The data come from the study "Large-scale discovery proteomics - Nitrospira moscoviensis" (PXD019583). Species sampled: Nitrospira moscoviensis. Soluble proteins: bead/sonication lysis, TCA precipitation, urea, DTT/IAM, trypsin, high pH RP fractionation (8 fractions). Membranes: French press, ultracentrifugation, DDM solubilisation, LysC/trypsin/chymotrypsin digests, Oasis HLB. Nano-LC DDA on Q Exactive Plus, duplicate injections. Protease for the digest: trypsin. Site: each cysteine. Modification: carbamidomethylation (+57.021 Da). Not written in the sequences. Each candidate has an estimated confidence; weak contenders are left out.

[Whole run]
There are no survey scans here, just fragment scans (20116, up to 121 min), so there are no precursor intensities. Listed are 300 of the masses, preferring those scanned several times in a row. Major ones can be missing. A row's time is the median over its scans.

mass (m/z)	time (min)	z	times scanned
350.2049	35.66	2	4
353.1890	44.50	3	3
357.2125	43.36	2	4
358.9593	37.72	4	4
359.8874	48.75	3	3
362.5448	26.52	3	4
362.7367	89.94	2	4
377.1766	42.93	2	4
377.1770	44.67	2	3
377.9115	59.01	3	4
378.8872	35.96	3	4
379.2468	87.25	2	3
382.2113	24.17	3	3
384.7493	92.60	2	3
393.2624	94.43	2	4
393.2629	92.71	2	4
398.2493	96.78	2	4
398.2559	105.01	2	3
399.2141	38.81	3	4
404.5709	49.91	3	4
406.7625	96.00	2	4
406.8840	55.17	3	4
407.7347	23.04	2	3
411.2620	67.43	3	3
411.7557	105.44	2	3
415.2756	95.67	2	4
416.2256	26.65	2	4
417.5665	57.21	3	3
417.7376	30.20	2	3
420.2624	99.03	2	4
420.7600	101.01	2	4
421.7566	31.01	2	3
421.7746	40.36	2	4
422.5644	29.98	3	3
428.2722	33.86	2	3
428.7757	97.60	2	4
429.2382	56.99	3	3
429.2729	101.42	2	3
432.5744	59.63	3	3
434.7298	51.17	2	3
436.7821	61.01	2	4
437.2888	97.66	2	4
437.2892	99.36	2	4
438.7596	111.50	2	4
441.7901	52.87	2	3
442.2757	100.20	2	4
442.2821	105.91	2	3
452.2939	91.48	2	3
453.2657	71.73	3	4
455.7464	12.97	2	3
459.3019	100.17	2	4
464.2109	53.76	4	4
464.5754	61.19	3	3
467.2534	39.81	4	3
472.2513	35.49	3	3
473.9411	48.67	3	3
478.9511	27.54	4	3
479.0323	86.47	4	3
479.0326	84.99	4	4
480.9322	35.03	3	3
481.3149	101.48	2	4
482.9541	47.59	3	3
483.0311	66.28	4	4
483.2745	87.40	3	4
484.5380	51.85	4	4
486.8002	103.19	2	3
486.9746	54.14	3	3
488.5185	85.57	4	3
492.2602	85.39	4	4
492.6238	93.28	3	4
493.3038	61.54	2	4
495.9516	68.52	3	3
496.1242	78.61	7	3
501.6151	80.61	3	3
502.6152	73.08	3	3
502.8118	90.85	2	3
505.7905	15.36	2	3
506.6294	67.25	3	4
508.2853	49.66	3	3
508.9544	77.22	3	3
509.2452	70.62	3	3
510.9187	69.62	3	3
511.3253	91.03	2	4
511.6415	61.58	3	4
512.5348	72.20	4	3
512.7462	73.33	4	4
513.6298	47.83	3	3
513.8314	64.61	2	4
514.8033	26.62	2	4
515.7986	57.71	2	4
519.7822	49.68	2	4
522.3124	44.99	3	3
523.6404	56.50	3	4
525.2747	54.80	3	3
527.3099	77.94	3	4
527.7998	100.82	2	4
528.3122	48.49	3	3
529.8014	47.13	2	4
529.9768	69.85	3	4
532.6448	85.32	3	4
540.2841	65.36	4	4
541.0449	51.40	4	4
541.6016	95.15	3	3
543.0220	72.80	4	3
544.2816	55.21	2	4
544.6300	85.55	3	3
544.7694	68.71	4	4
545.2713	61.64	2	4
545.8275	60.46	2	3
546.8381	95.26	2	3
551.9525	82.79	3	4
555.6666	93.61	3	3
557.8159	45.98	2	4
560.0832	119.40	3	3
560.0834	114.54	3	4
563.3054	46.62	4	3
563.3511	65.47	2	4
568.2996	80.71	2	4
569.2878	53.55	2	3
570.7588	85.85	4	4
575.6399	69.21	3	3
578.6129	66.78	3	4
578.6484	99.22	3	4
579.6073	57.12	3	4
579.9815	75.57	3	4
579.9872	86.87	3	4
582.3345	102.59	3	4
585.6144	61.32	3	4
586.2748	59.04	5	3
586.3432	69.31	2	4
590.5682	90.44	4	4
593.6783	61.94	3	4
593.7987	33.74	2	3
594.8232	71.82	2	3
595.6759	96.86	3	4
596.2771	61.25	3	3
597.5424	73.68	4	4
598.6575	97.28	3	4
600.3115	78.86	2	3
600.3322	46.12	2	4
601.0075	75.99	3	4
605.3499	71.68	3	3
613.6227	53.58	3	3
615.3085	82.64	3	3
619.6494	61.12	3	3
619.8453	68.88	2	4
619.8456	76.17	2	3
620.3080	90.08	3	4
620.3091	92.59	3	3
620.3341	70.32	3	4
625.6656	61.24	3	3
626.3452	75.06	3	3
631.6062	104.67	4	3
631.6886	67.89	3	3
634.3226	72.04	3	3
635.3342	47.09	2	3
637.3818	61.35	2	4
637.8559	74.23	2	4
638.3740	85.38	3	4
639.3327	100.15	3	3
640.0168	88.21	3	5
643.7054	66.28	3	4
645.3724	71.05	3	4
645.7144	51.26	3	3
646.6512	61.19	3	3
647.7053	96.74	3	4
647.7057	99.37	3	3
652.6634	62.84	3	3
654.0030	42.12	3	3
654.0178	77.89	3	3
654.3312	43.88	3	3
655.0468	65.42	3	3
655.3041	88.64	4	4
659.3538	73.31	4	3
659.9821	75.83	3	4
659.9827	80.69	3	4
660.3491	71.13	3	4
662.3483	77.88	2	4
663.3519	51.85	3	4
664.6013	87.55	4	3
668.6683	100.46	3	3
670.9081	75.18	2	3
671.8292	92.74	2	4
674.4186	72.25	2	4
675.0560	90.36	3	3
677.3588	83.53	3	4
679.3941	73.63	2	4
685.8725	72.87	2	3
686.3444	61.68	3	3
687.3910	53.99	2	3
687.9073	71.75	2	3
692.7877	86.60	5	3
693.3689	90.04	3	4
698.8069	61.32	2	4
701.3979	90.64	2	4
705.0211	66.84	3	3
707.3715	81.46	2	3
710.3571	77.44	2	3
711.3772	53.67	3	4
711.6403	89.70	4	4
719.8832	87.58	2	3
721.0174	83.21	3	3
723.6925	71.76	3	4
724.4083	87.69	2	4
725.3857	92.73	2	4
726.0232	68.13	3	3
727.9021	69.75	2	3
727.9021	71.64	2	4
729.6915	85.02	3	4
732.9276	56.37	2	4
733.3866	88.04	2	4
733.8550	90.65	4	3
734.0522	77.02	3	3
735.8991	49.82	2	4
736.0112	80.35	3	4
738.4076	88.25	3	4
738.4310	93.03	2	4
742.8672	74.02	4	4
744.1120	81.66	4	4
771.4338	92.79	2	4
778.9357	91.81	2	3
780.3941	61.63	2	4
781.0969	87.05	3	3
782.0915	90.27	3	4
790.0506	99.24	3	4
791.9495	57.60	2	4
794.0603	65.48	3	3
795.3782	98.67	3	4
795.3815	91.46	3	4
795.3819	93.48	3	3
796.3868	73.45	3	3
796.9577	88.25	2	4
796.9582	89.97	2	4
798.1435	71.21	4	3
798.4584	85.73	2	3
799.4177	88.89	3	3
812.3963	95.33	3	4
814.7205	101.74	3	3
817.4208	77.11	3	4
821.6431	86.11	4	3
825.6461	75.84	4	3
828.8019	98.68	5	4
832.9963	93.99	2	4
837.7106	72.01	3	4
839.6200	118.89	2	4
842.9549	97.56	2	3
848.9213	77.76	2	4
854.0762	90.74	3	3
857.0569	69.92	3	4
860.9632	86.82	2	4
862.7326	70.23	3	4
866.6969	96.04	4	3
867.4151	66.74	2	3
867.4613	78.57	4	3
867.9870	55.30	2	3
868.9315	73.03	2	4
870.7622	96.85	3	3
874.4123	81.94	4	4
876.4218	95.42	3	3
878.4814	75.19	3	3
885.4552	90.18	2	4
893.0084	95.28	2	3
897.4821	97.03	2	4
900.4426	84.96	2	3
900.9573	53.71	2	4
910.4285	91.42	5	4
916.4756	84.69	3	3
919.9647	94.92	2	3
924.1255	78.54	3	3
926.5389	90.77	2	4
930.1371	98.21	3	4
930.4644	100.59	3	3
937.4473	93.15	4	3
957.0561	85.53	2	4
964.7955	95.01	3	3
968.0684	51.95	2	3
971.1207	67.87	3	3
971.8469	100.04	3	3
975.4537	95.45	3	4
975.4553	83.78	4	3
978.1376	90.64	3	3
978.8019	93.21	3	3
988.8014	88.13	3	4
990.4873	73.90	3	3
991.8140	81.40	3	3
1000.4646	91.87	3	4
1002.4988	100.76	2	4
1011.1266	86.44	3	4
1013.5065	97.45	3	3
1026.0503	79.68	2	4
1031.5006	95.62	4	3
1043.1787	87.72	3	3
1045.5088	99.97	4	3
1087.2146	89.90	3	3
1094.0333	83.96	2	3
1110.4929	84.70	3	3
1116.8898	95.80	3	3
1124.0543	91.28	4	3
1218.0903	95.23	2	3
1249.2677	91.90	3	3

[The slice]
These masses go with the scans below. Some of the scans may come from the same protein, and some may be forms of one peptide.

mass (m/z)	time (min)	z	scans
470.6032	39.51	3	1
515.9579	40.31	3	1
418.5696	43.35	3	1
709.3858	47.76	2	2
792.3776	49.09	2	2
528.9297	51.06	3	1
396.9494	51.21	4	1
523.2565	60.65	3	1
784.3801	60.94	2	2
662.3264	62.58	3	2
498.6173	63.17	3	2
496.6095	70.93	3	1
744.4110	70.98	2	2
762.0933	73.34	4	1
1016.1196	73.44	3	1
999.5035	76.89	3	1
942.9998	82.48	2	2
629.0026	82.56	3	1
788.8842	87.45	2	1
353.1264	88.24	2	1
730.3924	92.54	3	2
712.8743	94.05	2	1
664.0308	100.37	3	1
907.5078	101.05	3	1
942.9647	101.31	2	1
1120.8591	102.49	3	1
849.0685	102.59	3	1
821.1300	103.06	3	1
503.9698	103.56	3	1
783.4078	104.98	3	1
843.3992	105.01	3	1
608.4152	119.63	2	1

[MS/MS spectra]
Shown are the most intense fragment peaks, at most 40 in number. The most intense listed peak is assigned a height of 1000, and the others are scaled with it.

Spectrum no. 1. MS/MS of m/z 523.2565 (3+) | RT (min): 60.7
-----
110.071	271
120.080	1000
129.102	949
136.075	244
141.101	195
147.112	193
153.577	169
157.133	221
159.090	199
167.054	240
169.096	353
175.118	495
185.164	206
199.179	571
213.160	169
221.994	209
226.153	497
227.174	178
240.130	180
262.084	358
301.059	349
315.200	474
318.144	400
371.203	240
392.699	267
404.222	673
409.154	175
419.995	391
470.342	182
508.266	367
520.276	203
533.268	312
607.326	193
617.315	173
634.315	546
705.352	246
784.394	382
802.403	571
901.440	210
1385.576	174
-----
Leading candidate: ILTCFMPATEGTAR, 99%
Source protein: ABC-type transport system, ATPase component (NITMOv2_1175, A0A0K2G9F7)
Fragment ions:
-----
110.071	271 unassigned
120.080	1000 Imm-F
129.102	949 unassigned
136.075	244 unassigned
141.101	195 internal-PA-CO
147.112	193 unassigned
153.577	169 unassigned
157.133	221 unassigned
159.090	199 unassigned
167.054	240 unassigned
169.096	353 internal-PA
175.118	495 y1+
185.164	206 unassigned
199.179	571 a2+
213.160	169 unassigned
221.994	209 unassigned
226.153	497 unassigned
227.174	178 b2+
240.130	180 unassigned
262.084	358 internal-TC
301.059	349 unassigned
315.200	474 unassigned
318.144	400 unassigned
371.203	240 unassigned
392.699	267 y8-H2O++
404.222	673 y4+
409.154	175 internal-TCF
419.995	391 unassigned
470.342	182 unassigned
508.266	367 unassigned
520.276	203 unassigned
533.268	312 y5+
607.326	193 unassigned
617.315	173 b5-H2O+
634.315	546 y6+
705.352	246 y7+
784.394	382 y8-H2O+
802.403	571 y8+
901.440	210 unassigned
1385.576	174 unassigned
-----

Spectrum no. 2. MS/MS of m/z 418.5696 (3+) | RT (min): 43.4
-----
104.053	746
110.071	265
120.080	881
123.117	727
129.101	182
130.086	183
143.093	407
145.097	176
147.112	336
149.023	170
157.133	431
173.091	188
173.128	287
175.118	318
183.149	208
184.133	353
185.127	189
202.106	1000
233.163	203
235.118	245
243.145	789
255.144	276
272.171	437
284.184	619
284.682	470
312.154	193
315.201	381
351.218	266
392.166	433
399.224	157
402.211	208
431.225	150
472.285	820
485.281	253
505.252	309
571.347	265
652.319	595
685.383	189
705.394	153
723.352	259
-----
Leading candidate: IPHSTFVSIPR, 90%
Source protein: Putative 2-hydroxy-6-ketonona-2,4-dienedioate hydrolase (NITMOv2_1094, A0A0K2G9B0)
Fragment ions:
-----
104.053	746 unassigned
110.071	265 Imm-H
120.080	881 Imm-F
123.117	727 unassigned
129.101	182 unassigned
130.086	183 unassigned
143.093	407 unassigned
145.097	176 unassigned
147.112	336 unassigned
149.023	170 unassigned
157.133	431 unassigned
173.091	188 unassigned
173.128	287 unassigned
175.118	318 y1+
183.149	208 a2+
184.133	353 unassigned
185.127	189 unassigned
202.106	1000 unassigned
233.163	203 unassigned
235.118	245 unassigned
243.145	789 unassigned
255.144	276 y2-NH3+
272.171	437 y2+
284.184	619 unassigned
284.682	470 unassigned
312.154	193 unassigned
315.201	381 unassigned
351.218	266 unassigned
392.166	433 unassigned
399.224	157 unassigned
402.211	208 unassigned
431.225	150 unassigned
472.285	820 y4+
485.281	253 unassigned
505.252	309 unassigned
571.347	265 y5+
652.319	595 unassigned
685.383	189 unassigned
705.394	153 unassigned
723.352	259 unassigned
-----

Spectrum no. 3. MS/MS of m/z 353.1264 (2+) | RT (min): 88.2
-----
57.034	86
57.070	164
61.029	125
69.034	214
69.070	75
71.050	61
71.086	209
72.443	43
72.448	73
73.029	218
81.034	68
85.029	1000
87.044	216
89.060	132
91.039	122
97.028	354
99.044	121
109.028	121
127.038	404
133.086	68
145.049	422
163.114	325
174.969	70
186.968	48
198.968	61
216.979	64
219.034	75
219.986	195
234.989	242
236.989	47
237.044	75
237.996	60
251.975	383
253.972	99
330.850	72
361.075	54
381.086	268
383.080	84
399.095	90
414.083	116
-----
Leading candidate: unassigned

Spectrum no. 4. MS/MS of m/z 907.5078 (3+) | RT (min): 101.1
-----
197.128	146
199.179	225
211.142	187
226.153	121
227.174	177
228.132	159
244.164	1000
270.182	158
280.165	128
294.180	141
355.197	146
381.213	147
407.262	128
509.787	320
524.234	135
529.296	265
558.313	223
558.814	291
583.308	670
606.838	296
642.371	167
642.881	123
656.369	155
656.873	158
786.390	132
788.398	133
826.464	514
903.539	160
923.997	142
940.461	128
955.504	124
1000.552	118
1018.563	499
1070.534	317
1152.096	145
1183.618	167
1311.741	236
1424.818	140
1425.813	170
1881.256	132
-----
Leading candidate: VGLAQALLHDPPVLILDEPTVGLDPK, 99%
Source protein: ABC-type transport system, ATPase component (NITMOv2_1175, A0A0K2G9F7)
Fragment ions:
-----
197.128	146 internal-PV
199.179	225 internal-LL-CO
211.142	187 unassigned
226.153	121 y2-H2O+
227.174	177 internal-LL
228.132	159 unassigned
244.164	1000 y2+
270.182	158 b3+
280.165	128 unassigned
294.180	141 internal-PPV
355.197	146 internal-PTVG
381.213	147 unassigned
407.262	128 internal-PPVL
509.787	320 b10++
524.234	135 unassigned
529.296	265 y5+
558.313	223 b11++
558.814	291 b11++ isotope
583.308	670 y11-H2O++
606.838	296 b12++
642.371	167 unassigned
642.881	123 unassigned
656.369	155 b13++
656.873	158 b13++ isotope
786.390	132 unassigned
788.398	133 unassigned
826.464	514 y8+
903.539	160 b9+
923.997	142 unassigned
940.461	128 unassigned
955.504	124 y9+
1000.552	118 b10-H2O+
1018.563	499 b10+
1070.534	317 y10+
1152.096	145 unassigned
1183.618	167 y11+
1311.741	236 b13+
1424.818	140 b14+
1425.813	170 b14+ isotope
1881.256	132 unassigned
-----

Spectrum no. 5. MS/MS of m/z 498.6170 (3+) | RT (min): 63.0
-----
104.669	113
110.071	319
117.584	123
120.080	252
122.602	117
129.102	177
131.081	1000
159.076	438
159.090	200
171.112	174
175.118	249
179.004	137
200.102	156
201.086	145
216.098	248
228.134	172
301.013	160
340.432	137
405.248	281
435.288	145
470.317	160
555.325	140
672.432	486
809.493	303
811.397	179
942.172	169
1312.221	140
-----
Leading candidate: KAEERAHILEGLK, 60%; something else, 40%
Source protein: DNA gyrase subunit A (gyrA, A0A0K2G694), if the peptide is right
Fragment ions:
-----
104.669	113 unassigned
110.071	319 Imm-H
117.584	123 unassigned
120.080	252 unassigned
122.602	117 unassigned
129.102	177 y1-H2O+
131.081	1000 unassigned
159.076	438 unassigned
159.090	200 unassigned
171.112	174 unassigned
175.118	249 unassigned
179.004	137 unassigned
200.102	156 unassigned
201.086	145 unassigned
216.098	248 unassigned
228.134	172 unassigned
301.013	160 unassigned
340.432	137 unassigned
405.248	281 y7++
435.288	145 unassigned
470.317	160 unassigned
555.325	140 unassigned
672.432	486 y6+
809.493	303 y7+
811.397	179 unassigned
942.172	169 unassigned
1312.221	140 unassigned
-----

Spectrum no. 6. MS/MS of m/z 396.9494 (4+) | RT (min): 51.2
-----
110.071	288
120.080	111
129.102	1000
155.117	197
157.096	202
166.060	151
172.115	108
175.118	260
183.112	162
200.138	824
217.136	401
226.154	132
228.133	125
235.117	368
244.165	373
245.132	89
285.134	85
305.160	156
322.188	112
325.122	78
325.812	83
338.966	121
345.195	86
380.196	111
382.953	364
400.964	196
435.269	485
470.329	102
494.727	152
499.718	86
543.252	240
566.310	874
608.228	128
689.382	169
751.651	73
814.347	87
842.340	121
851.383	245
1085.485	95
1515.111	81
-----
Leading candidate: VGVMIPHFCYHPK, 90%
Source protein: NADH-quinone oxidoreductase (nuoG, A0A0K2G7Z6)
Fragment ions:
-----
110.071	288 Imm-H
120.080	111 Imm-F
129.102	1000 a2+
155.117	197 unassigned
157.096	202 b2+
166.060	151 unassigned
172.115	108 unassigned
175.118	260 unassigned
183.112	162 unassigned
200.138	824 unassigned
217.136	401 unassigned
226.154	132 y2-H2O+
228.133	125 unassigned
235.117	368 unassigned
244.165	373 y2+
245.132	89 unassigned
285.134	85 unassigned
305.160	156 unassigned
322.188	112 unassigned
325.122	78 unassigned
325.812	83 unassigned
338.966	121 unassigned
345.195	86 unassigned
380.196	111 unassigned
382.953	364 unassigned
400.964	196 unassigned
435.269	485 unassigned
470.329	102 unassigned
494.727	152 y7++
499.718	86 unassigned
543.252	240 y8++
566.310	874 unassigned
608.228	128 internal-HFCY
689.382	169 unassigned
751.651	73 unassigned
814.347	87 unassigned
842.340	121 internal-PHFCYH
851.383	245 y6+
1085.485	95 y8+
1515.111	81 unassigned
-----

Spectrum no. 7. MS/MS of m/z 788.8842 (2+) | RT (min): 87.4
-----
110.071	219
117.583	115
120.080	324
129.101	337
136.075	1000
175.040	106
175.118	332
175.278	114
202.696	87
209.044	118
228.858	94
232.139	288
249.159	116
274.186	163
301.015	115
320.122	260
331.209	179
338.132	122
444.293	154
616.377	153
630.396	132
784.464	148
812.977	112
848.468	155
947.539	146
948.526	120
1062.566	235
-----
Leading candidate: SSYLDYAM(+15.99)SVIVGR, 99%
Source protein: DNA gyrase subunit A (gyrA, A0A0K2G694)
Fragment ions:
-----
110.071	219 unassigned
117.583	115 unassigned
120.080	324 unassigned
129.101	337 unassigned
136.075	1000 Imm-Y
175.040	106 unassigned
175.118	332 y1+
175.278	114 unassigned
202.696	87 unassigned
209.044	118 unassigned
228.858	94 unassigned
232.139	288 y2+
249.159	116 unassigned
274.186	163 unassigned
301.015	115 unassigned
320.122	260 b3-H2O+
331.209	179 y3+
338.132	122 b3+
444.293	154 y4+
616.377	153 unassigned
630.396	132 y6+
784.464	148 y8-CH4SO+
812.977	112 unassigned
848.468	155 y8+
947.539	146 unassigned
948.526	120 unassigned
1062.566	235 unassigned
-----

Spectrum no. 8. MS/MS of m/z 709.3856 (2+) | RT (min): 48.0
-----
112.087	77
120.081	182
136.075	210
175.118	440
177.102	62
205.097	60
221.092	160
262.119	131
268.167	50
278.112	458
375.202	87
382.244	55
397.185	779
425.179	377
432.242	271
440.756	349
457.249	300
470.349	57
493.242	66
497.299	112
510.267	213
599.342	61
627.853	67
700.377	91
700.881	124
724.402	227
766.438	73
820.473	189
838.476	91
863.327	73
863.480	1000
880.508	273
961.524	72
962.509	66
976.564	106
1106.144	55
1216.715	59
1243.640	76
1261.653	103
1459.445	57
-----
Leading candidate: YGGFIPGIRPGQR, 99%
Source protein: Protein translocase subunit SecY (secY, A0A0K2G9W1)
Fragment ions:
-----
112.087	77 Imm-R-NH3
120.081	182 Imm-F
136.075	210 Imm-Y
175.118	440 y1+
177.102	62 internal-GF-CO
205.097	60 internal-GF
221.092	160 b2+
262.119	131 internal-GGF
268.167	50 unassigned
278.112	458 b3+
375.202	87 internal-GGFI
382.244	55 unassigned
397.185	779 a4+
425.179	377 b4+
432.242	271 y8-NH3++
440.756	349 y8++
457.249	300 y4+
470.349	57 unassigned
493.242	66 unassigned
497.299	112 y9++
510.267	213 unassigned
599.342	61 y11++
627.853	67 y12++
700.377	91 parent-H2O++
700.881	124 parent-H2O++ isotope
724.402	227 unassigned
766.438	73 unassigned
820.473	189 unassigned
838.476	91 unassigned
863.327	73 unassigned
863.480	1000 y8-NH3+
880.508	273 y8+
961.524	72 b9+
962.509	66 unassigned
976.564	106 y9-NH3+
1106.144	55 unassigned
1216.715	59 unassigned
1243.640	76 b12+
1261.653	103 unassigned
1459.445	57 unassigned
-----

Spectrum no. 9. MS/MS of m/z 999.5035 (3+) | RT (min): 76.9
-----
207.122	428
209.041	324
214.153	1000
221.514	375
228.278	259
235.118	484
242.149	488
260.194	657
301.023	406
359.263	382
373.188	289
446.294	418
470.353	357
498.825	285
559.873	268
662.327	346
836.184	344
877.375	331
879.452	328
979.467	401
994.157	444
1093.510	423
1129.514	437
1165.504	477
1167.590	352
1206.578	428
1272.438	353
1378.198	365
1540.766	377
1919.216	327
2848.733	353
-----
Leading candidate: QIFGAEHVNVQPHSGSQANMAAYLSVLK, 60%; something else, 40%
Source protein: Serine hydroxymethyltransferase (glyA, A0A0K2G6K8), if the peptide is right
Fragment ions:
-----
207.122	428 internal-PH-CO
209.041	324 unassigned
214.153	1000 a2+
221.514	375 unassigned
228.278	259 unassigned
235.118	484 internal-PH
242.149	488 b2+
260.194	657 y2+
301.023	406 unassigned
359.263	382 y3+
373.188	289 unassigned
446.294	418 y4+
470.353	357 unassigned
498.825	285 unassigned
559.873	268 unassigned
662.327	346 unassigned
836.184	344 unassigned
877.375	331 unassigned
879.452	328 unassigned
979.467	401 b9-NH3+
994.157	444 unassigned
1093.510	423 b21-H2O++
1129.514	437 b22-NH3++
1165.504	477 unassigned
1167.590	352 y22-NH3++
1206.578	428 b11-NH3+
1272.438	353 unassigned
1378.198	365 y26++
1540.766	377 unassigned
1919.216	327 unassigned
2848.733	353 unassigned
-----

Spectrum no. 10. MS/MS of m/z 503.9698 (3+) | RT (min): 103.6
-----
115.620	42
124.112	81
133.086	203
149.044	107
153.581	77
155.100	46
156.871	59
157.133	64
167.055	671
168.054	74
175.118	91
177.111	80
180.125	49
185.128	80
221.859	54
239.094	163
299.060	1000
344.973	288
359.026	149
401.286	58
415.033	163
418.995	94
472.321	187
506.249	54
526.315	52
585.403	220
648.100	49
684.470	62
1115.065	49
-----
Leading candidate: IALDNLDAVIALIR, 90%
Source protein: DNA gyrase subunit A (gyrA, A0A0K2G694)
Fragment ions:
-----
115.620	42 unassigned
124.112	81 unassigned
133.086	203 unassigned
149.044	107 unassigned
153.581	77 unassigned
155.100	46 unassigned
156.871	59 unassigned
157.133	64 a2+
167.055	671 unassigned
168.054	74 unassigned
175.118	91 y1+
177.111	80 unassigned
180.125	49 unassigned
185.128	80 b2+
221.859	54 unassigned
239.094	163 unassigned
299.060	1000 unassigned
344.973	288 unassigned
359.026	149 unassigned
401.286	58 y3+
415.033	163 unassigned
418.995	94 unassigned
472.321	187 y4+
506.249	54 unassigned
526.315	52 unassigned
585.403	220 y5+
648.100	49 unassigned
684.470	62 y6+
1115.065	49 unassigned
-----

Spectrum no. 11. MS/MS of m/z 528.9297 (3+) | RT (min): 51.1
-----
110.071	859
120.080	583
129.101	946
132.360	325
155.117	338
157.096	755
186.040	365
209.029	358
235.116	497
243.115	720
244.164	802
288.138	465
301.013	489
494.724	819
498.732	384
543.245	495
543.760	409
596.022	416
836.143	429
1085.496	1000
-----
Same neutral mass as scan 6, at another charge and at about the same time. Shared peaks include scan 6's b2+, y2+, y7++, y8+ and y8++.
Leading candidate: VGVMIPHFCYHPK, 90%
Source protein: NADH-quinone oxidoreductase (nuoG, A0A0K2G7Z6)
Fragment ions:
-----
110.071	859 Imm-H
120.080	583 Imm-F
129.101	946 a2+
132.360	325 unassigned
155.117	338 unassigned
157.096	755 b2+
186.040	365 unassigned
209.029	358 unassigned
235.116	497 internal-PH
243.115	720 unassigned
244.164	802 y2+
288.138	465 internal-GVM
301.013	489 unassigned
494.724	819 y7++
498.732	384 unassigned
543.245	495 y8++
543.760	409 unassigned
596.022	416 unassigned
836.143	429 unassigned
1085.496	1000 y8+
-----

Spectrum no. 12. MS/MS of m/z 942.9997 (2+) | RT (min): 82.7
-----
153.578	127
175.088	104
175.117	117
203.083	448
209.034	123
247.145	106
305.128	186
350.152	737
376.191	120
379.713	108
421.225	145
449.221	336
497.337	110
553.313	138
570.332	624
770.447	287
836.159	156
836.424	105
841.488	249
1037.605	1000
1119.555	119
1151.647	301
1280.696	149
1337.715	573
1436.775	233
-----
Leading candidate: AMFVVGENPVASLPAQVR, 99%
Source protein: NADH-quinone oxidoreductase (nuoG, A0A0K2G7Z6)
Fragment ions:
-----
153.578	127 unassigned
175.088	104 a2+
175.117	117 y1+
203.083	448 b2+
209.034	123 unassigned
247.145	106 internal-FV
305.128	186 unassigned
350.152	737 b3+
376.191	120 unassigned
379.713	108 unassigned
421.225	145 a4+
449.221	336 b4+
497.337	110 unassigned
553.313	138 y5-NH3+
570.332	624 y5+
770.447	287 y7+
836.159	156 unassigned
836.424	105 unassigned
841.488	249 y8+
1037.605	1000 y10+
1119.555	119 unassigned
1151.647	301 y11+
1280.696	149 y12+
1337.715	573 y13+
1436.775	233 y14+
-----

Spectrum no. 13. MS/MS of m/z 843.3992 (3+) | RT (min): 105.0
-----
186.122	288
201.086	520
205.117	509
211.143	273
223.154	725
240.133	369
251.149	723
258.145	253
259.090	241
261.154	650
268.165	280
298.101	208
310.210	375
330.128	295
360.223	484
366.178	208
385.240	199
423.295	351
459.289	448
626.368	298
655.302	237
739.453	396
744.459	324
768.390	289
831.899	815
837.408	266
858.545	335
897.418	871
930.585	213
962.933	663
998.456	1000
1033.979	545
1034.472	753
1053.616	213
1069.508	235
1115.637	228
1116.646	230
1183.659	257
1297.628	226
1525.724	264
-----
Leading candidate: HIDTSTLSVDEVVEHMMAAVSAVS, 99%
Source protein: Cytidylate kinase (cmk, A0A0K2G758)
Fragment ions:
-----
186.122	288 unassigned
201.086	520 unassigned
205.117	509 y2+
211.143	273 unassigned
223.154	725 a2+
240.133	369 unassigned
251.149	723 b2+
258.145	253 y3-H2O+
259.090	241 unassigned
261.154	650 unassigned
268.165	280 unassigned
298.101	208 unassigned
310.210	375 unassigned
330.128	295 unassigned
360.223	484 unassigned
366.178	208 b3+
385.240	199 unassigned
423.295	351 unassigned
459.289	448 unassigned
626.368	298 unassigned
655.302	237 b6+
739.453	396 unassigned
744.459	324 unassigned
768.390	289 b7+
831.899	815 b15++
837.408	266 y16++
858.545	335 unassigned
897.418	871 b16++
930.585	213 unassigned
962.933	663 b17++
998.456	1000 b18++
1033.979	545 b19++
1034.472	753 b19++ isotope
1053.616	213 unassigned
1069.508	235 b10+
1115.637	228 unassigned
1116.646	230 unassigned
1183.659	257 unassigned
1297.628	226 b12+
1525.724	264 b14+
-----
Looks chimeric with: MGKPLVIIAEEVEGEALATLVVNK, 3+, precursor 841.80. Ions: 261.15 (y2+), 360.22 (y3+), 459.29 (y4+), 626.37 (b6+), 739.45 (b7+), 744.46 (y7+)

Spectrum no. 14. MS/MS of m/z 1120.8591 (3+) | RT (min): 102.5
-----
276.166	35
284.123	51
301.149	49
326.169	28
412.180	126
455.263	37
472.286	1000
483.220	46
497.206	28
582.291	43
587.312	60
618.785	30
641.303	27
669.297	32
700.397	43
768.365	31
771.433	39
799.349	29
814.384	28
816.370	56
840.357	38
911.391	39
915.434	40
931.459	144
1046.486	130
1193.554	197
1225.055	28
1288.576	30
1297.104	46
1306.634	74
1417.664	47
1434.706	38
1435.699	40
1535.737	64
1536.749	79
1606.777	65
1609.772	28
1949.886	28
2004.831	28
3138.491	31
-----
Leading candidate: VPEGQAWFPDHFSQQATQLFDCAIDPVTR, 99%
Source protein: NADH-quinone oxidoreductase (nuoG, A0A0K2G7Z6)
Fragment ions:
-----
276.166	35 y2+
284.123	51 internal-PEG
301.149	49 internal-QAT
326.169	28 b3+
412.180	126 internal-PEGQ
455.263	37 y4-NH3+
472.286	1000 y4+
483.220	46 internal-PEGQA
497.206	28 unassigned
582.291	43 b6+
587.312	60 y5+
618.785	30 unassigned
641.303	27 unassigned
669.297	32 internal-PEGQAW
700.397	43 y6+
768.365	31 b7+
771.433	39 y7+
799.349	29 unassigned
814.384	28 unassigned
816.370	56 unassigned
840.357	38 unassigned
911.391	39 unassigned
915.434	40 b8+
931.459	144 y8+
1046.486	130 y9+
1193.554	197 y10+
1225.055	28 unassigned
1288.576	30 y22-NH3++
1297.104	46 y22++
1306.634	74 y11+
1417.664	47 y12-NH3+
1434.706	38 y12+
1435.699	40 y12+ isotope
1535.737	64 y13+
1536.749	79 y13+ isotope
1606.777	65 y14+
1609.772	28 unassigned
1949.886	28 unassigned
2004.831	28 unassigned
3138.491	31 unassigned
-----

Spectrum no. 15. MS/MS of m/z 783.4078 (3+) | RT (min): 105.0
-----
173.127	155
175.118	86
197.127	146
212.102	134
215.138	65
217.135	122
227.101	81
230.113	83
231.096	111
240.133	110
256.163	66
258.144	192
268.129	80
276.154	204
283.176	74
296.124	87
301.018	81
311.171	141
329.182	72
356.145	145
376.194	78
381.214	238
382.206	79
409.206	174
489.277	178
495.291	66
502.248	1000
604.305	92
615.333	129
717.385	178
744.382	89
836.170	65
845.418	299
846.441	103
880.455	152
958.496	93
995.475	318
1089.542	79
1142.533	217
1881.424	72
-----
Leading candidate: none found

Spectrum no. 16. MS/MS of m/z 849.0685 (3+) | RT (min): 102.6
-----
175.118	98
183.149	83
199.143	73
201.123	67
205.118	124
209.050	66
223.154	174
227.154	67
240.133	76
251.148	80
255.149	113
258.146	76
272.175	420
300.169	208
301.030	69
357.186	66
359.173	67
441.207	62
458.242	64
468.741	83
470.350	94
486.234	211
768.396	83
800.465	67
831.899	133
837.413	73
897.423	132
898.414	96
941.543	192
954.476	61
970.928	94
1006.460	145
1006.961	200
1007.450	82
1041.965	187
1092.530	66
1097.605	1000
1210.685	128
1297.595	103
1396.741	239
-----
Leading candidate: HIDTSTLSVDEVVEHMM(+15.99)AAVSAVS isolated at M+1, 75%; HIDTSTLSVDEVVEHM(+15.99)MAAVSAVS isolated at M+1, 15%
Too few site-determining ions to place the modification firmly.
Source protein: Cytidylate kinase (cmk, A0A0K2G758)
Fragment ions under the best match:
-----
175.118	98 unassigned
183.149	83 unassigned
199.143	73 unassigned
201.123	67 unassigned
205.118	124 y2+
209.050	66 unassigned
223.154	174 a2+
227.154	67 unassigned
240.133	76 unassigned
251.148	80 b2+
255.149	113 unassigned
258.146	76 y3-H2O+
272.175	420 unassigned
300.169	208 unassigned
301.030	69 unassigned
357.186	66 unassigned
359.173	67 unassigned
441.207	62 unassigned
458.242	64 unassigned
468.741	83 b9-H2O++
470.350	94 unassigned
486.234	211 unassigned
768.396	83 b7+
800.465	67 unassigned
831.899	133 b15++
837.413	73 b8-H2O+
897.423	132 b16++
898.414	96 unassigned
941.543	192 unassigned
954.476	61 b9+
970.928	94 b17++
1006.460	145 b18++
1006.961	200 b18++ isotope
1007.450	82 unassigned
1041.965	187 b19++
1092.530	66 unassigned
1097.605	1000 unassigned
1210.685	128 unassigned
1297.595	103 unassigned
1396.741	239 unassigned
-----

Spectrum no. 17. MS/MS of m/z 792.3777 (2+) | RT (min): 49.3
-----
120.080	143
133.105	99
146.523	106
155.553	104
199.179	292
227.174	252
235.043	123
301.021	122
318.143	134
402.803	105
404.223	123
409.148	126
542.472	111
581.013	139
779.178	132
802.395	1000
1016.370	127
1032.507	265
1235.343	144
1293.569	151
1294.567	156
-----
Against scan 1, the neutral mass is about 15.99 Da heavier. The peaks in common include scan 1's b2+, y4+ and y8+.
Leading candidate: ILTCFM(+15.99)PATEGTAR, 60%; something else, 40%
Source protein: ABC-type transport system, ATPase component (NITMOv2_1175, A0A0K2G9F7), if the peptide is right
Fragment ions:
-----
120.080	143 Imm-F
133.105	99 unassigned
146.523	106 unassigned
155.553	104 unassigned
199.179	292 a2+
227.174	252 b2+
235.043	123 unassigned
301.021	122 unassigned
318.143	134 unassigned
402.803	105 unassigned
404.223	123 y4+
409.148	126 unassigned
542.472	111 unassigned
581.013	139 unassigned
779.178	132 unassigned
802.395	1000 y8+
1016.370	127 unassigned
1032.507	265 y10-CH4SO+
1235.343	144 unassigned
1293.569	151 unassigned
1294.567	156 unassigned
-----

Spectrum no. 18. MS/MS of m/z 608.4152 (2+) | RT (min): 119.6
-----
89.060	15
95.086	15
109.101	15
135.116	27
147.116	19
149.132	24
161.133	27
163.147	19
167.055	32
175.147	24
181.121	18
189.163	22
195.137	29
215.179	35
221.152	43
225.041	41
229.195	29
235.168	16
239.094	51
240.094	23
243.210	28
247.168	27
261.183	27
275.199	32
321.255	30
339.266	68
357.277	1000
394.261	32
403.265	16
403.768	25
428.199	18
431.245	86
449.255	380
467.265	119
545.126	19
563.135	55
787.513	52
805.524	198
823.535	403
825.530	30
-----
Leading candidate: not identified

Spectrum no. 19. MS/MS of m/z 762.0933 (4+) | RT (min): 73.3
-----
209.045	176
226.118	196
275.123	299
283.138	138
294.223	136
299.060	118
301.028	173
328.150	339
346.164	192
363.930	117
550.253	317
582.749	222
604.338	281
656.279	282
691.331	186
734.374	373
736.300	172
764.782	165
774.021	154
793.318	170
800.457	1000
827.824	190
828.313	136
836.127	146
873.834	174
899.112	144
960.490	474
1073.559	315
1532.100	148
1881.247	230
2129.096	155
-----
Leading candidate: HFGAHPLDCEFCGGCVQICPVGAITSR, 90%
Source protein: NADH-quinone oxidoreductase (nuoG, A0A0K2G7Z6)
Fragment ions:
-----
209.045	176 unassigned
226.118	196 unassigned
275.123	299 unassigned
283.138	138 unassigned
294.223	136 unassigned
299.060	118 unassigned
301.028	173 unassigned
328.150	339 unassigned
346.164	192 unassigned
363.930	117 unassigned
550.253	317 b5+
582.749	222 b10++
604.338	281 y6+
656.279	282 b11++
691.331	186 unassigned
734.374	373 unassigned
736.300	172 b12++
764.782	165 unassigned
774.021	154 unassigned
793.318	170 b14++
800.457	1000 y8+
827.824	190 unassigned
828.313	136 unassigned
836.127	146 unassigned
873.834	174 unassigned
899.112	144 unassigned
960.490	474 y9+
1073.559	315 y10+
1532.100	148 unassigned
1881.247	230 unassigned
2129.096	155 unassigned
-----

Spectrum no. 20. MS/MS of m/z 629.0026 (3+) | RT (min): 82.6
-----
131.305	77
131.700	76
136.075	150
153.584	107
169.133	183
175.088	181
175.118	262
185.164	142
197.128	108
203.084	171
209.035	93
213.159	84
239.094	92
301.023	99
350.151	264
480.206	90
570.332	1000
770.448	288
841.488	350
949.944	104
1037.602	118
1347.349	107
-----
Same neutral mass as scan 12, at another charge and at about the same time. Shared peaks include scan 12's b2+, b3+, y1+, y5+, y7+, y8+ and y10+.
Leading candidate: AMFVVGENPVASLPAQVR, 90%
Source protein: NADH-quinone oxidoreductase (nuoG, A0A0K2G7Z6)
Fragment ions:
-----
131.305	77 unassigned
131.700	76 unassigned
136.075	150 unassigned
153.584	107 unassigned
169.133	183 internal-PV-CO
175.088	181 a2+
175.118	262 y1+
185.164	142 unassigned
197.128	108 internal-PV
203.084	171 b2+
209.035	93 unassigned
213.159	84 unassigned
239.094	92 unassigned
301.023	99 unassigned
350.151	264 b3+
480.206	90 unassigned
570.332	1000 y5+
770.448	288 y7+
841.488	350 y8+
949.944	104 unassigned
1037.602	118 y10+
1347.349	107 unassigned
-----

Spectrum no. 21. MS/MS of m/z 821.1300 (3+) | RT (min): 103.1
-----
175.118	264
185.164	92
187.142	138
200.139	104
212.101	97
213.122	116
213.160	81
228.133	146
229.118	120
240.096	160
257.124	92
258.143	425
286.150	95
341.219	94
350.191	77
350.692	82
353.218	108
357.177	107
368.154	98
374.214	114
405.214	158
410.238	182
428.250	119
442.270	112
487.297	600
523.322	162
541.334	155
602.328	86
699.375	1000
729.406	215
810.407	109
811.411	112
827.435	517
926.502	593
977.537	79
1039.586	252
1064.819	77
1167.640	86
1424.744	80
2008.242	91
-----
Leading candidate: SAVLGLLNAVVEQQLVQPDLAQR, 99%
Source protein: NADH-quinone oxidoreductase (nuoG, A0A0K2G7Z6)
Fragment ions:
-----
175.118	264 y1+
185.164	92 internal-VL-CO
187.142	138 unassigned
200.139	104 internal-LN-CO
212.101	97 unassigned
213.122	116 unassigned
213.160	81 internal-VL
228.133	146 internal-LN
229.118	120 internal-VE
240.096	160 unassigned
257.124	92 internal-QQ
258.143	425 b3+
286.150	95 y2-NH3+
341.219	94 internal-LLN
350.191	77 y6++
350.692	82 unassigned
353.218	108 b4-H2O+
357.177	107 internal-VEQ
368.154	98 unassigned
374.214	114 y3+
405.214	158 y7-H2O++
410.238	182 b5-H2O+
428.250	119 b5+
442.270	112 unassigned
487.297	600 y4+
523.322	162 b6-H2O+
541.334	155 b6+
602.328	86 y5+
699.375	1000 y6+
729.406	215 unassigned
810.407	109 y7-NH3+
811.411	112 y7-NH3+ isotope
827.435	517 y7+
926.502	593 y8+
977.537	79 unassigned
1039.586	252 y9+
1064.819	77 unassigned
1167.640	86 y10+
1424.744	80 y12+
2008.242	91 unassigned
-----

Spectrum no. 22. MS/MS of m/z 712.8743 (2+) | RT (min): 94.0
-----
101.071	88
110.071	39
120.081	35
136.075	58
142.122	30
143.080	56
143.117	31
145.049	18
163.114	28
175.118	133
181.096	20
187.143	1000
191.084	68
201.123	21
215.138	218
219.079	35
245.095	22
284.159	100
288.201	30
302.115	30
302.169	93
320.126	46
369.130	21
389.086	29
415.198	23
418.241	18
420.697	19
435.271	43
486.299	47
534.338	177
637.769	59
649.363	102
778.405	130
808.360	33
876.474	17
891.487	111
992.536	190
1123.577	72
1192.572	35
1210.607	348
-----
Leading candidate: TISMTLEDVFLR, 99%
Source protein: ABC-type transport system, ATPase component (NITMOv2_1175, A0A0K2G9F7)
Fragment ions:
-----
101.071	88 unassigned
110.071	39 unassigned
120.081	35 Imm-F
136.075	58 unassigned
142.122	30 unassigned
143.080	56 unassigned
143.117	31 unassigned
145.049	18 unassigned
163.114	28 unassigned
175.118	133 y1+
181.096	20 unassigned
187.143	1000 a2+
191.084	68 internal-SM-CO
201.123	21 internal-IS
215.138	218 b2+
219.079	35 internal-SM
245.095	22 unassigned
284.159	100 b3-H2O+
288.201	30 y2+
302.115	30 internal-SMT-H2O
302.169	93 b3+
320.126	46 internal-SMT
369.130	21 unassigned
389.086	29 unassigned
415.198	23 b4-H2O+
418.241	18 y3-NH3+
420.697	19 unassigned
435.271	43 y3+
486.299	47 unassigned
534.338	177 y4+
637.769	59 unassigned
649.363	102 y5+
778.405	130 y6+
808.360	33 unassigned
876.474	17 unassigned
891.487	111 y7+
992.536	190 y8+
1123.577	72 y9+
1192.572	35 unassigned
1210.607	348 y10+
-----

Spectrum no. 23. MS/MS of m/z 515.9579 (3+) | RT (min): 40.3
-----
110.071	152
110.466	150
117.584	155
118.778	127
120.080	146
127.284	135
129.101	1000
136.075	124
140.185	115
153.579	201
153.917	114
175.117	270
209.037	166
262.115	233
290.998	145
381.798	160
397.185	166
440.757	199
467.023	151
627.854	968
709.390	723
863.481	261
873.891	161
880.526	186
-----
Relative to scan 8, the neutral mass is about 128.10 Da heavier. Shared peaks include scan 8's y1+, y8++ and y12++.
Leading candidate: KYGGFIPGIRPGQR, 90%
Source protein: Protein translocase subunit SecY (secY, A0A0K2G9W1)
Fragment ions:
-----
110.071	152 unassigned
110.466	150 unassigned
117.584	155 unassigned
118.778	127 unassigned
120.080	146 Imm-F
127.284	135 unassigned
129.101	1000 unassigned
136.075	124 Imm-Y
140.185	115 unassigned
153.579	201 unassigned
153.917	114 unassigned
175.117	270 y1+
209.037	166 unassigned
262.115	233 unassigned
290.998	145 unassigned
381.798	160 unassigned
397.185	166 unassigned
440.757	199 y8++
467.023	151 unassigned
627.854	968 y12++
709.390	723 y13++
863.481	261 y8-NH3+
873.891	161 unassigned
880.526	186 unassigned
-----

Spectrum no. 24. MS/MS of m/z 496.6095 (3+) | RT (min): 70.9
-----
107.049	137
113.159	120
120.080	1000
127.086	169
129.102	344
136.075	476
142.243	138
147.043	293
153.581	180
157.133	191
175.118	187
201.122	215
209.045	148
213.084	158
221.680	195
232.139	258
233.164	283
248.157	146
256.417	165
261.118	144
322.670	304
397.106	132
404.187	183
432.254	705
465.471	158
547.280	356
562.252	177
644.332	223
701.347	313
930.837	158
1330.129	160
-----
Leading candidate: FLTVAALAGPDGTVR, 90%
Source protein: dITP/XTP pyrophosphatase (NITMOv2_2362, A0A0K2GDU1)
Fragment ions:
-----
107.049	137 unassigned
113.159	120 unassigned
120.080	1000 Imm-F
127.086	169 unassigned
129.102	344 unassigned
136.075	476 unassigned
142.243	138 unassigned
147.043	293 unassigned
153.581	180 unassigned
157.133	191 unassigned
175.118	187 y1+
201.122	215 internal-TV
209.045	148 unassigned
213.084	158 internal-PD
221.680	195 unassigned
232.139	258 unassigned
233.164	283 a2+
248.157	146 unassigned
256.417	165 unassigned
261.118	144 unassigned
322.670	304 y6++
397.106	132 unassigned
404.187	183 unassigned
432.254	705 y4+
465.471	158 unassigned
547.280	356 y5+
562.252	177 unassigned
644.332	223 y6+
701.347	313 y7+
930.837	158 unassigned
1330.129	160 unassigned
-----

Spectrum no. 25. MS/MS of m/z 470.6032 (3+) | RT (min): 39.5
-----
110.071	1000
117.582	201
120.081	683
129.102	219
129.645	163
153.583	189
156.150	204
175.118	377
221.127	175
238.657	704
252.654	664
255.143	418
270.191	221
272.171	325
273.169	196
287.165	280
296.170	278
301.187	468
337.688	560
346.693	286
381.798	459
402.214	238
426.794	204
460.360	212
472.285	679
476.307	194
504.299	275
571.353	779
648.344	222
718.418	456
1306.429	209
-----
Compared with scan 2, this peptide measures about 156.10 Da heavier. The peaks in common include that scan's y1+, y2+, y4+ and y5+.
Leading candidate: RIPHSTFVSIPR, 99%
Source protein: Putative 2-hydroxy-6-ketonona-2,4-dienedioate hydrolase (NITMOv2_1094, A0A0K2G9B0)
Fragment ions:
-----
110.071	1000 Imm-H
117.582	201 unassigned
120.081	683 Imm-F
129.102	219 unassigned
129.645	163 unassigned
153.583	189 unassigned
156.150	204 unassigned
175.118	377 y1+
221.127	175 unassigned
238.657	704 unassigned
252.654	664 b4++
255.143	418 y2-NH3+
270.191	221 b2+
272.171	325 y2+
273.169	196 unassigned
287.165	280 b5-H2O++
296.170	278 b5++
301.187	468 unassigned
337.688	560 b6-H2O++
346.693	286 b6++
381.798	459 unassigned
402.214	238 unassigned
426.794	204 unassigned
460.360	212 unassigned
472.285	679 y4+
476.307	194 a4+
504.299	275 b4+
571.353	779 y5+
648.344	222 unassigned
718.418	456 y6+
1306.429	209 unassigned
-----

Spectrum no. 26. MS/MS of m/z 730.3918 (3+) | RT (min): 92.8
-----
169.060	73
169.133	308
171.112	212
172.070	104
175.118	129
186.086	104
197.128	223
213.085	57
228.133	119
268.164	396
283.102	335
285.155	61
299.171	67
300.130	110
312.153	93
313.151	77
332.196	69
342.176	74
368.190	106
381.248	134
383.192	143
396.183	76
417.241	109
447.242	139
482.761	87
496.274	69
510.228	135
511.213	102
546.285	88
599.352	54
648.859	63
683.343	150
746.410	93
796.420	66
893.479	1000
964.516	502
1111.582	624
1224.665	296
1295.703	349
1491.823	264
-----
Leading candidate: AVQGNLDPVALFAPLHEIER, 99%
Source protein: Uroporphyrinogen decarboxylase (hemE, A0A0K2G989)
Fragment ions:
-----
169.060	73 unassigned
169.133	308 internal-PV-CO
171.112	212 b2+
172.070	104 internal-GN
175.118	129 y1+
186.086	104 internal-QG
197.128	223 internal-PV
213.085	57 internal-DP
228.133	119 internal-VQ
268.164	396 internal-PVA
283.102	335 unassigned
285.155	61 internal-VQG
299.171	67 b3+
300.130	110 internal-QGN
312.153	93 internal-DPV
313.151	77 unassigned
332.196	69 internal-ALF
342.176	74 y5++
368.190	106 unassigned
381.248	134 internal-PVAL
383.192	143 internal-DPVA
396.183	76 unassigned
417.241	109 y3+
447.242	139 y7++
482.761	87 y8++
496.274	69 unassigned
510.228	135 unassigned
511.213	102 unassigned
546.285	88 y4+
599.352	54 internal-PVALFA
648.859	63 unassigned
683.343	150 y5+
746.410	93 y13++
796.420	66 y6+
893.479	1000 y7+
964.516	502 y8+
1111.582	624 y9+
1224.665	296 y10+
1295.703	349 y11+
1491.823	264 y13+
-----

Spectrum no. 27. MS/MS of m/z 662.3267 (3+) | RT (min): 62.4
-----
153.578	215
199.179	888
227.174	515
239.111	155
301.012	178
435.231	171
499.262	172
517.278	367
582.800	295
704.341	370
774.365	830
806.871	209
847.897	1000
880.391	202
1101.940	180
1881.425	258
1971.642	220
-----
Leading candidate: ILFGM(+15.99)NEMGLASNRPYR, 90%
Source protein: DNA gyrase subunit A (gyrA, A0A0K2G694)
Fragment ions:
-----
153.578	215 unassigned
199.179	888 a2+
227.174	515 b2+
239.111	155 unassigned
301.012	178 unassigned
435.231	171 y3+
499.262	172 unassigned
517.278	367 y9++
582.800	295 y10++
704.341	370 y12++
774.365	830 unassigned
806.871	209 unassigned
847.897	1000 unassigned
880.391	202 unassigned
1101.940	180 unassigned
1881.425	258 unassigned
1971.642	220 unassigned
-----

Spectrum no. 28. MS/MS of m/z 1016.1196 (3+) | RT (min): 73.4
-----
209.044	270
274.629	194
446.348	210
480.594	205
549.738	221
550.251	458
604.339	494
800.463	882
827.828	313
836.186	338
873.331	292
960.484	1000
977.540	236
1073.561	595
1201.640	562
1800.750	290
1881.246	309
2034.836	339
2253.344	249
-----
Leading candidate: HFGAHPLDCEFCGGCVQICPVGAITSR isolated at M+1, 90%
Source protein: NADH-quinone oxidoreductase (nuoG, A0A0K2G7Z6)
Fragment ions:
-----
209.044	270 unassigned
274.629	194 unassigned
446.348	210 unassigned
480.594	205 unassigned
549.738	221 unassigned
550.251	458 b5+
604.339	494 y6+
800.463	882 y8+
827.828	313 unassigned
836.186	338 unassigned
873.331	292 b15++
960.484	1000 y9+
977.540	236 unassigned
1073.561	595 y10+
1201.640	562 y11+
1800.750	290 unassigned
1881.246	309 unassigned
2034.836	339 unassigned
2253.344	249 unassigned
-----

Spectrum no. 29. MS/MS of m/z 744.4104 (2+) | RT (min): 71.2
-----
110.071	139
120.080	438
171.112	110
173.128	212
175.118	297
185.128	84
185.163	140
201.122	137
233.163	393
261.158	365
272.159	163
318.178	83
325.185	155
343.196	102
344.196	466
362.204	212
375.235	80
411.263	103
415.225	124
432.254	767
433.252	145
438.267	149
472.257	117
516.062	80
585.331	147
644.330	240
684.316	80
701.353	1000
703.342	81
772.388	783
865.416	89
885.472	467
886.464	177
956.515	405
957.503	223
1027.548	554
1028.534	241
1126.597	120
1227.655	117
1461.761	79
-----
The same neutral mass as scan 24, at another charge and at about the same time. Recurring here: scan 24's y1+, y4+, y6+ and y7+.
Leading candidate: FLTVAALAGPDGTVR, 99%
Source protein: dITP/XTP pyrophosphatase (NITMOv2_2362, A0A0K2GDU1)
Fragment ions:
-----
110.071	139 unassigned
120.080	438 Imm-F
171.112	110 internal-VA
173.128	212 internal-TV-CO
175.118	297 y1+
185.128	84 internal-AL
185.163	140 unassigned
201.122	137 internal-TV
233.163	393 a2+
261.158	365 b2+
272.159	163 internal-TVA
318.178	83 unassigned
325.185	155 unassigned
343.196	102 internal-TVAA
344.196	466 b3-H2O+
362.204	212 b3+
375.235	80 y3+
411.263	103 unassigned
415.225	124 y4-NH3+
432.254	767 y4+
433.252	145 unassigned
438.267	149 unassigned
472.257	117 unassigned
516.062	80 unassigned
585.331	147 b6-H2O+
644.330	240 y6+
684.316	80 unassigned
701.353	1000 y7+
703.342	81 unassigned
772.388	783 y8+
865.416	89 unassigned
885.472	467 y9+
886.464	177 unassigned
956.515	405 y10+
957.503	223 unassigned
1027.548	554 y11+
1028.534	241 unassigned
1126.597	120 unassigned
1227.655	117 y13+
1461.761	79 unassigned
-----

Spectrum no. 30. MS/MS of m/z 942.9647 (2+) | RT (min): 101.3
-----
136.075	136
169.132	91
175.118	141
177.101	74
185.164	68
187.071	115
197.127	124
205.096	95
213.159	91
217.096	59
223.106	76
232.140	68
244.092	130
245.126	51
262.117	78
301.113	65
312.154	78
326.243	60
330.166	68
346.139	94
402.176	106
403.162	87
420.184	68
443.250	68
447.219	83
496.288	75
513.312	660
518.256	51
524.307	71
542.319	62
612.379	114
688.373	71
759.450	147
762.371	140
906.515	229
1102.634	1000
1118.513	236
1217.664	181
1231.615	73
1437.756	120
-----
Leading candidate: GGEGFGYDPVFFVPALGR, 99%
Source protein: dITP/XTP pyrophosphatase (NITMOv2_2362, A0A0K2GDU1)
Fragment ions:
-----
136.075	136 Imm-Y
169.132	91 internal-PV-CO
175.118	141 y1+
177.101	74 internal-GF-CO
185.164	68 unassigned
187.071	115 internal-GE
197.127	124 internal-PV
205.096	95 internal-GF
213.159	91 unassigned
217.096	59 unassigned
223.106	76 unassigned
232.140	68 y2+
244.092	130 b3+
245.126	51 unassigned
262.117	78 internal-GFG
301.113	65 b4+
312.154	78 internal-DPV
326.243	60 unassigned
330.166	68 unassigned
346.139	94 unassigned
402.176	106 unassigned
403.162	87 unassigned
420.184	68 unassigned
443.250	68 unassigned
447.219	83 unassigned
496.288	75 y5-NH3+
513.312	660 y5+
518.256	51 unassigned
524.307	71 unassigned
542.319	62 unassigned
612.379	114 y6+
688.373	71 unassigned
759.450	147 y7+
762.371	140 unassigned
906.515	229 y8+
1102.634	1000 y10+
1118.513	236 unassigned
1217.664	181 y11+
1231.615	73 unassigned
1437.756	120 y13+
-----

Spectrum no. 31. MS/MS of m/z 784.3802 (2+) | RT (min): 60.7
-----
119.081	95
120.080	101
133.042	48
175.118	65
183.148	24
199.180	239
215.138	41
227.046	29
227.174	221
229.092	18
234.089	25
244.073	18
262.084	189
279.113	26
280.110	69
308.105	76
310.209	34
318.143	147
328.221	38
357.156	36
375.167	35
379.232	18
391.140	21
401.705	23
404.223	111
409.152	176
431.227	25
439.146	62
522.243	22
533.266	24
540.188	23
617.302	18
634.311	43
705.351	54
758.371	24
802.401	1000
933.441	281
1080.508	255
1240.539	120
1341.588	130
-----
Same neutral mass as scan 1, at another charge and at about the same time. Recurring here: scan 1's b2+, y1+, y4+, y5+, y6+, y7+ and y8+.
Leading candidate: ILTCFMPATEGTAR, 99%
Source protein: ABC-type transport system, ATPase component (NITMOv2_1175, A0A0K2G9F7)
Fragment ions:
-----
119.081	95 unassigned
120.080	101 Imm-F
133.042	48 Imm-C(cam)
175.118	65 y1+
183.148	24 unassigned
199.180	239 a2+
215.138	41 internal-LT
227.046	29 unassigned
227.174	221 b2+
229.092	18 unassigned
234.089	25 internal-TC-CO
244.073	18 internal-TC-H2O
262.084	189 internal-TC
279.113	26 internal-FM
280.110	69 internal-CF-CO
308.105	76 internal-CF
310.209	34 b3-H2O+
318.143	147 unassigned
328.221	38 b3+
357.156	36 internal-LTC-H2O
375.167	35 internal-LTC
379.232	18 unassigned
391.140	21 internal-TCF-H2O
401.705	23 y8++
404.223	111 y4+
409.152	176 internal-TCF
431.227	25 unassigned
439.146	62 internal-CFM
522.243	22 unassigned
533.266	24 y5+
540.188	23 internal-TCFM
617.302	18 unassigned
634.311	43 y6+
705.351	54 y7+
758.371	24 unassigned
802.401	1000 y8+
933.441	281 y9+
1080.508	255 y10+
1240.539	120 y11+
1341.588	130 y12+
-----

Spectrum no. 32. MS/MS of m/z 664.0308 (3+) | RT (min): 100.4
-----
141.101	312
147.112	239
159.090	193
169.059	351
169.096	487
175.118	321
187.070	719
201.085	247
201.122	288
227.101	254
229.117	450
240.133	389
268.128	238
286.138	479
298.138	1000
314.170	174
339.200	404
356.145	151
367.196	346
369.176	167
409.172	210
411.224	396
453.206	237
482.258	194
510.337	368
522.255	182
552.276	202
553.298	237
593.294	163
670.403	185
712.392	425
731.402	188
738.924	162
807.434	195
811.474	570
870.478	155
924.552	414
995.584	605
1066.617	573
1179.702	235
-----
Leading candidate: EGVVEPAELAALVSDHLLK, 99%
Source protein: Putative Thioredoxin (NITMOv2_4333, A0A0K2GIL5)
Fragment ions:
-----
141.101	312 internal-PA-CO
147.112	239 y1+
159.090	193 unassigned
169.059	351 b2-H2O+
169.096	487 internal-PA
175.118	321 unassigned
187.070	719 b2+
201.085	247 internal-AE
201.122	288 internal-VE-CO
227.101	254 internal-EP
229.117	450 internal-VE
240.133	389 unassigned
268.128	238 b3-H2O+
286.138	479 b3+
298.138	1000 internal-EPA
314.170	174 internal-AEL
339.200	404 unassigned
356.145	151 unassigned
367.196	346 b4-H2O+
369.176	167 unassigned
409.172	210 unassigned
411.224	396 internal-PAEL
453.206	237 internal-SDHL
482.258	194 internal-PAELA
510.337	368 y4+
522.255	182 unassigned
552.276	202 unassigned
553.298	237 internal-PAELAA
593.294	163 b6-H2O+
670.403	185 unassigned
712.392	425 y6+
731.402	188 unassigned
738.924	162 y14++
807.434	195 unassigned
811.474	570 unassigned
870.478	155 unassigned
924.552	414 y8+
995.584	605 y9+
1066.617	573 y10+
1179.702	235 y11+
-----

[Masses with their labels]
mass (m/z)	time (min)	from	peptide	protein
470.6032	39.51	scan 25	RIPHSTFVSIPR	Putative 2-hydroxy-6-ketonona-2,4-dienedioate hydrolase (A0A0K2G9B0)
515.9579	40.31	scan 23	KYGGFIPGIRPGQR	secY
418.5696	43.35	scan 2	IPHSTFVSIPR	Putative 2-hydroxy-6-ketonona-2,4-dienedioate hydrolase (A0A0K2G9B0)
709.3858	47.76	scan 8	YGGFIPGIRPGQR	secY
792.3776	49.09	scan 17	ILTCFM(+15.99)PATEGTAR (uncertain)	ABC-type transport system, ATPase component (A0A0K2G9F7), if the peptide is right
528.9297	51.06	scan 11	VGVMIPHFCYHPK	nuoG
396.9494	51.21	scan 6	VGVMIPHFCYHPK	nuoG
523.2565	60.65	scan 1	ILTCFMPATEGTAR	ABC-type transport system, ATPase component (A0A0K2G9F7)
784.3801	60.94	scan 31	ILTCFMPATEGTAR	ABC-type transport system, ATPase component (A0A0K2G9F7)
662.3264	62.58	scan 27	ILFGM(+15.99)NEMGLASNRPYR	gyrA
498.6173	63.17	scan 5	KAEERAHILEGLK (uncertain)	gyrA, if the peptide is right
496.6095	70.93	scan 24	FLTVAALAGPDGTVR	dITP/XTP pyrophosphatase (A0A0K2GDU1)
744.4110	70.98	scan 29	FLTVAALAGPDGTVR	dITP/XTP pyrophosphatase (A0A0K2GDU1)
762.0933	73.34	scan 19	HFGAHPLDCEFCGGCVQICPVGAITSR	nuoG
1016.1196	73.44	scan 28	HFGAHPLDCEFCGGCVQICPVGAITSR isolated at M+1	nuoG
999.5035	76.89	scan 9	QIFGAEHVNVQPHSGSQANMAAYLSVLK (uncertain)	glyA, if the peptide is right
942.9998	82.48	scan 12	AMFVVGENPVASLPAQVR	nuoG
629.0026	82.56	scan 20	AMFVVGENPVASLPAQVR	nuoG
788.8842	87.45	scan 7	SSYLDYAM(+15.99)SVIVGR	gyrA
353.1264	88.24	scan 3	unknown	-
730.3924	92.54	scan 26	AVQGNLDPVALFAPLHEIER	hemE
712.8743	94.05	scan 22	TISMTLEDVFLR	ABC-type transport system, ATPase component (A0A0K2G9F7)
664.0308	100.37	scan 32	EGVVEPAELAALVSDHLLK	Putative Thioredoxin (A0A0K2GIL5)
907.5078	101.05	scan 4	VGLAQALLHDPPVLILDEPTVGLDPK	ABC-type transport system, ATPase component (A0A0K2G9F7)
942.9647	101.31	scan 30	GGEGFGYDPVFFVPALGR	dITP/XTP pyrophosphatase (A0A0K2GDU1)
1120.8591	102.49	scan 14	VPEGQAWFPDHFSQQATQLFDCAIDPVTR	nuoG
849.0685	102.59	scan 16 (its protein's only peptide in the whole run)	HIDTSTLSVDEVVEHMM(+15.99)AAVSAVS isolated at M+1 (site uncertain)	cmk (rests on one peptide)
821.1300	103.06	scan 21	SAVLGLLNAVVEQQLVQPDLAQR	nuoG
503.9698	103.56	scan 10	IALDNLDAVIALIR	gyrA
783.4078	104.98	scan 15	unknown	-
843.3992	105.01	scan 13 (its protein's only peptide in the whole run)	HIDTSTLSVDEVVEHMMAAVSAVS	cmk (rests on one peptide)
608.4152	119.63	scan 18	unknown	-

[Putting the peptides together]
- Scans 1, 4, 22 and 31: 3 peptides of ABC-type transport system, ATPase component (NITMOv2_1175, A0A0K2G9F7). These scans cover residues 46-59, 141-166 and 291-302 of its 331 residues. Scan 17 may belong here too.
- Scans 2 and 25: 2 peptides of Putative 2-hydroxy-6-ketonona-2,4-dienedioate hydrolase (NITMOv2_1094, A0A0K2G9B0). These scans cover residues 260-271 of its 294 residues.
- Scans 6, 11, 12, 14, 19, 20, 21 and 28: 5 peptides of NADH-quinone oxidoreductase (nuoG, A0A0K2G7Z6). These scans cover residues 31-43, 183-209, 445-467, 616-633 and 844-872 of its 887 residues.
- Scans 7, 10 and 27: 3 peptides of DNA gyrase subunit A (gyrA, A0A0K2G694). These scans cover residues 18-31, 47-63 and 385-398 of its 824 residues. Scan 5 may belong here too.
- Scans 8 and 23: 2 peptides of Protein translocase subunit SecY (secY, A0A0K2G9W1). These scans cover residues 342-355 of its 439 residues.
- Scans 24, 29 and 30: 2 peptides of dITP/XTP pyrophosphatase (NITMOv2_2362, A0A0K2GDU1). These scans cover residues 119-133 and 149-166 of its 196 residues.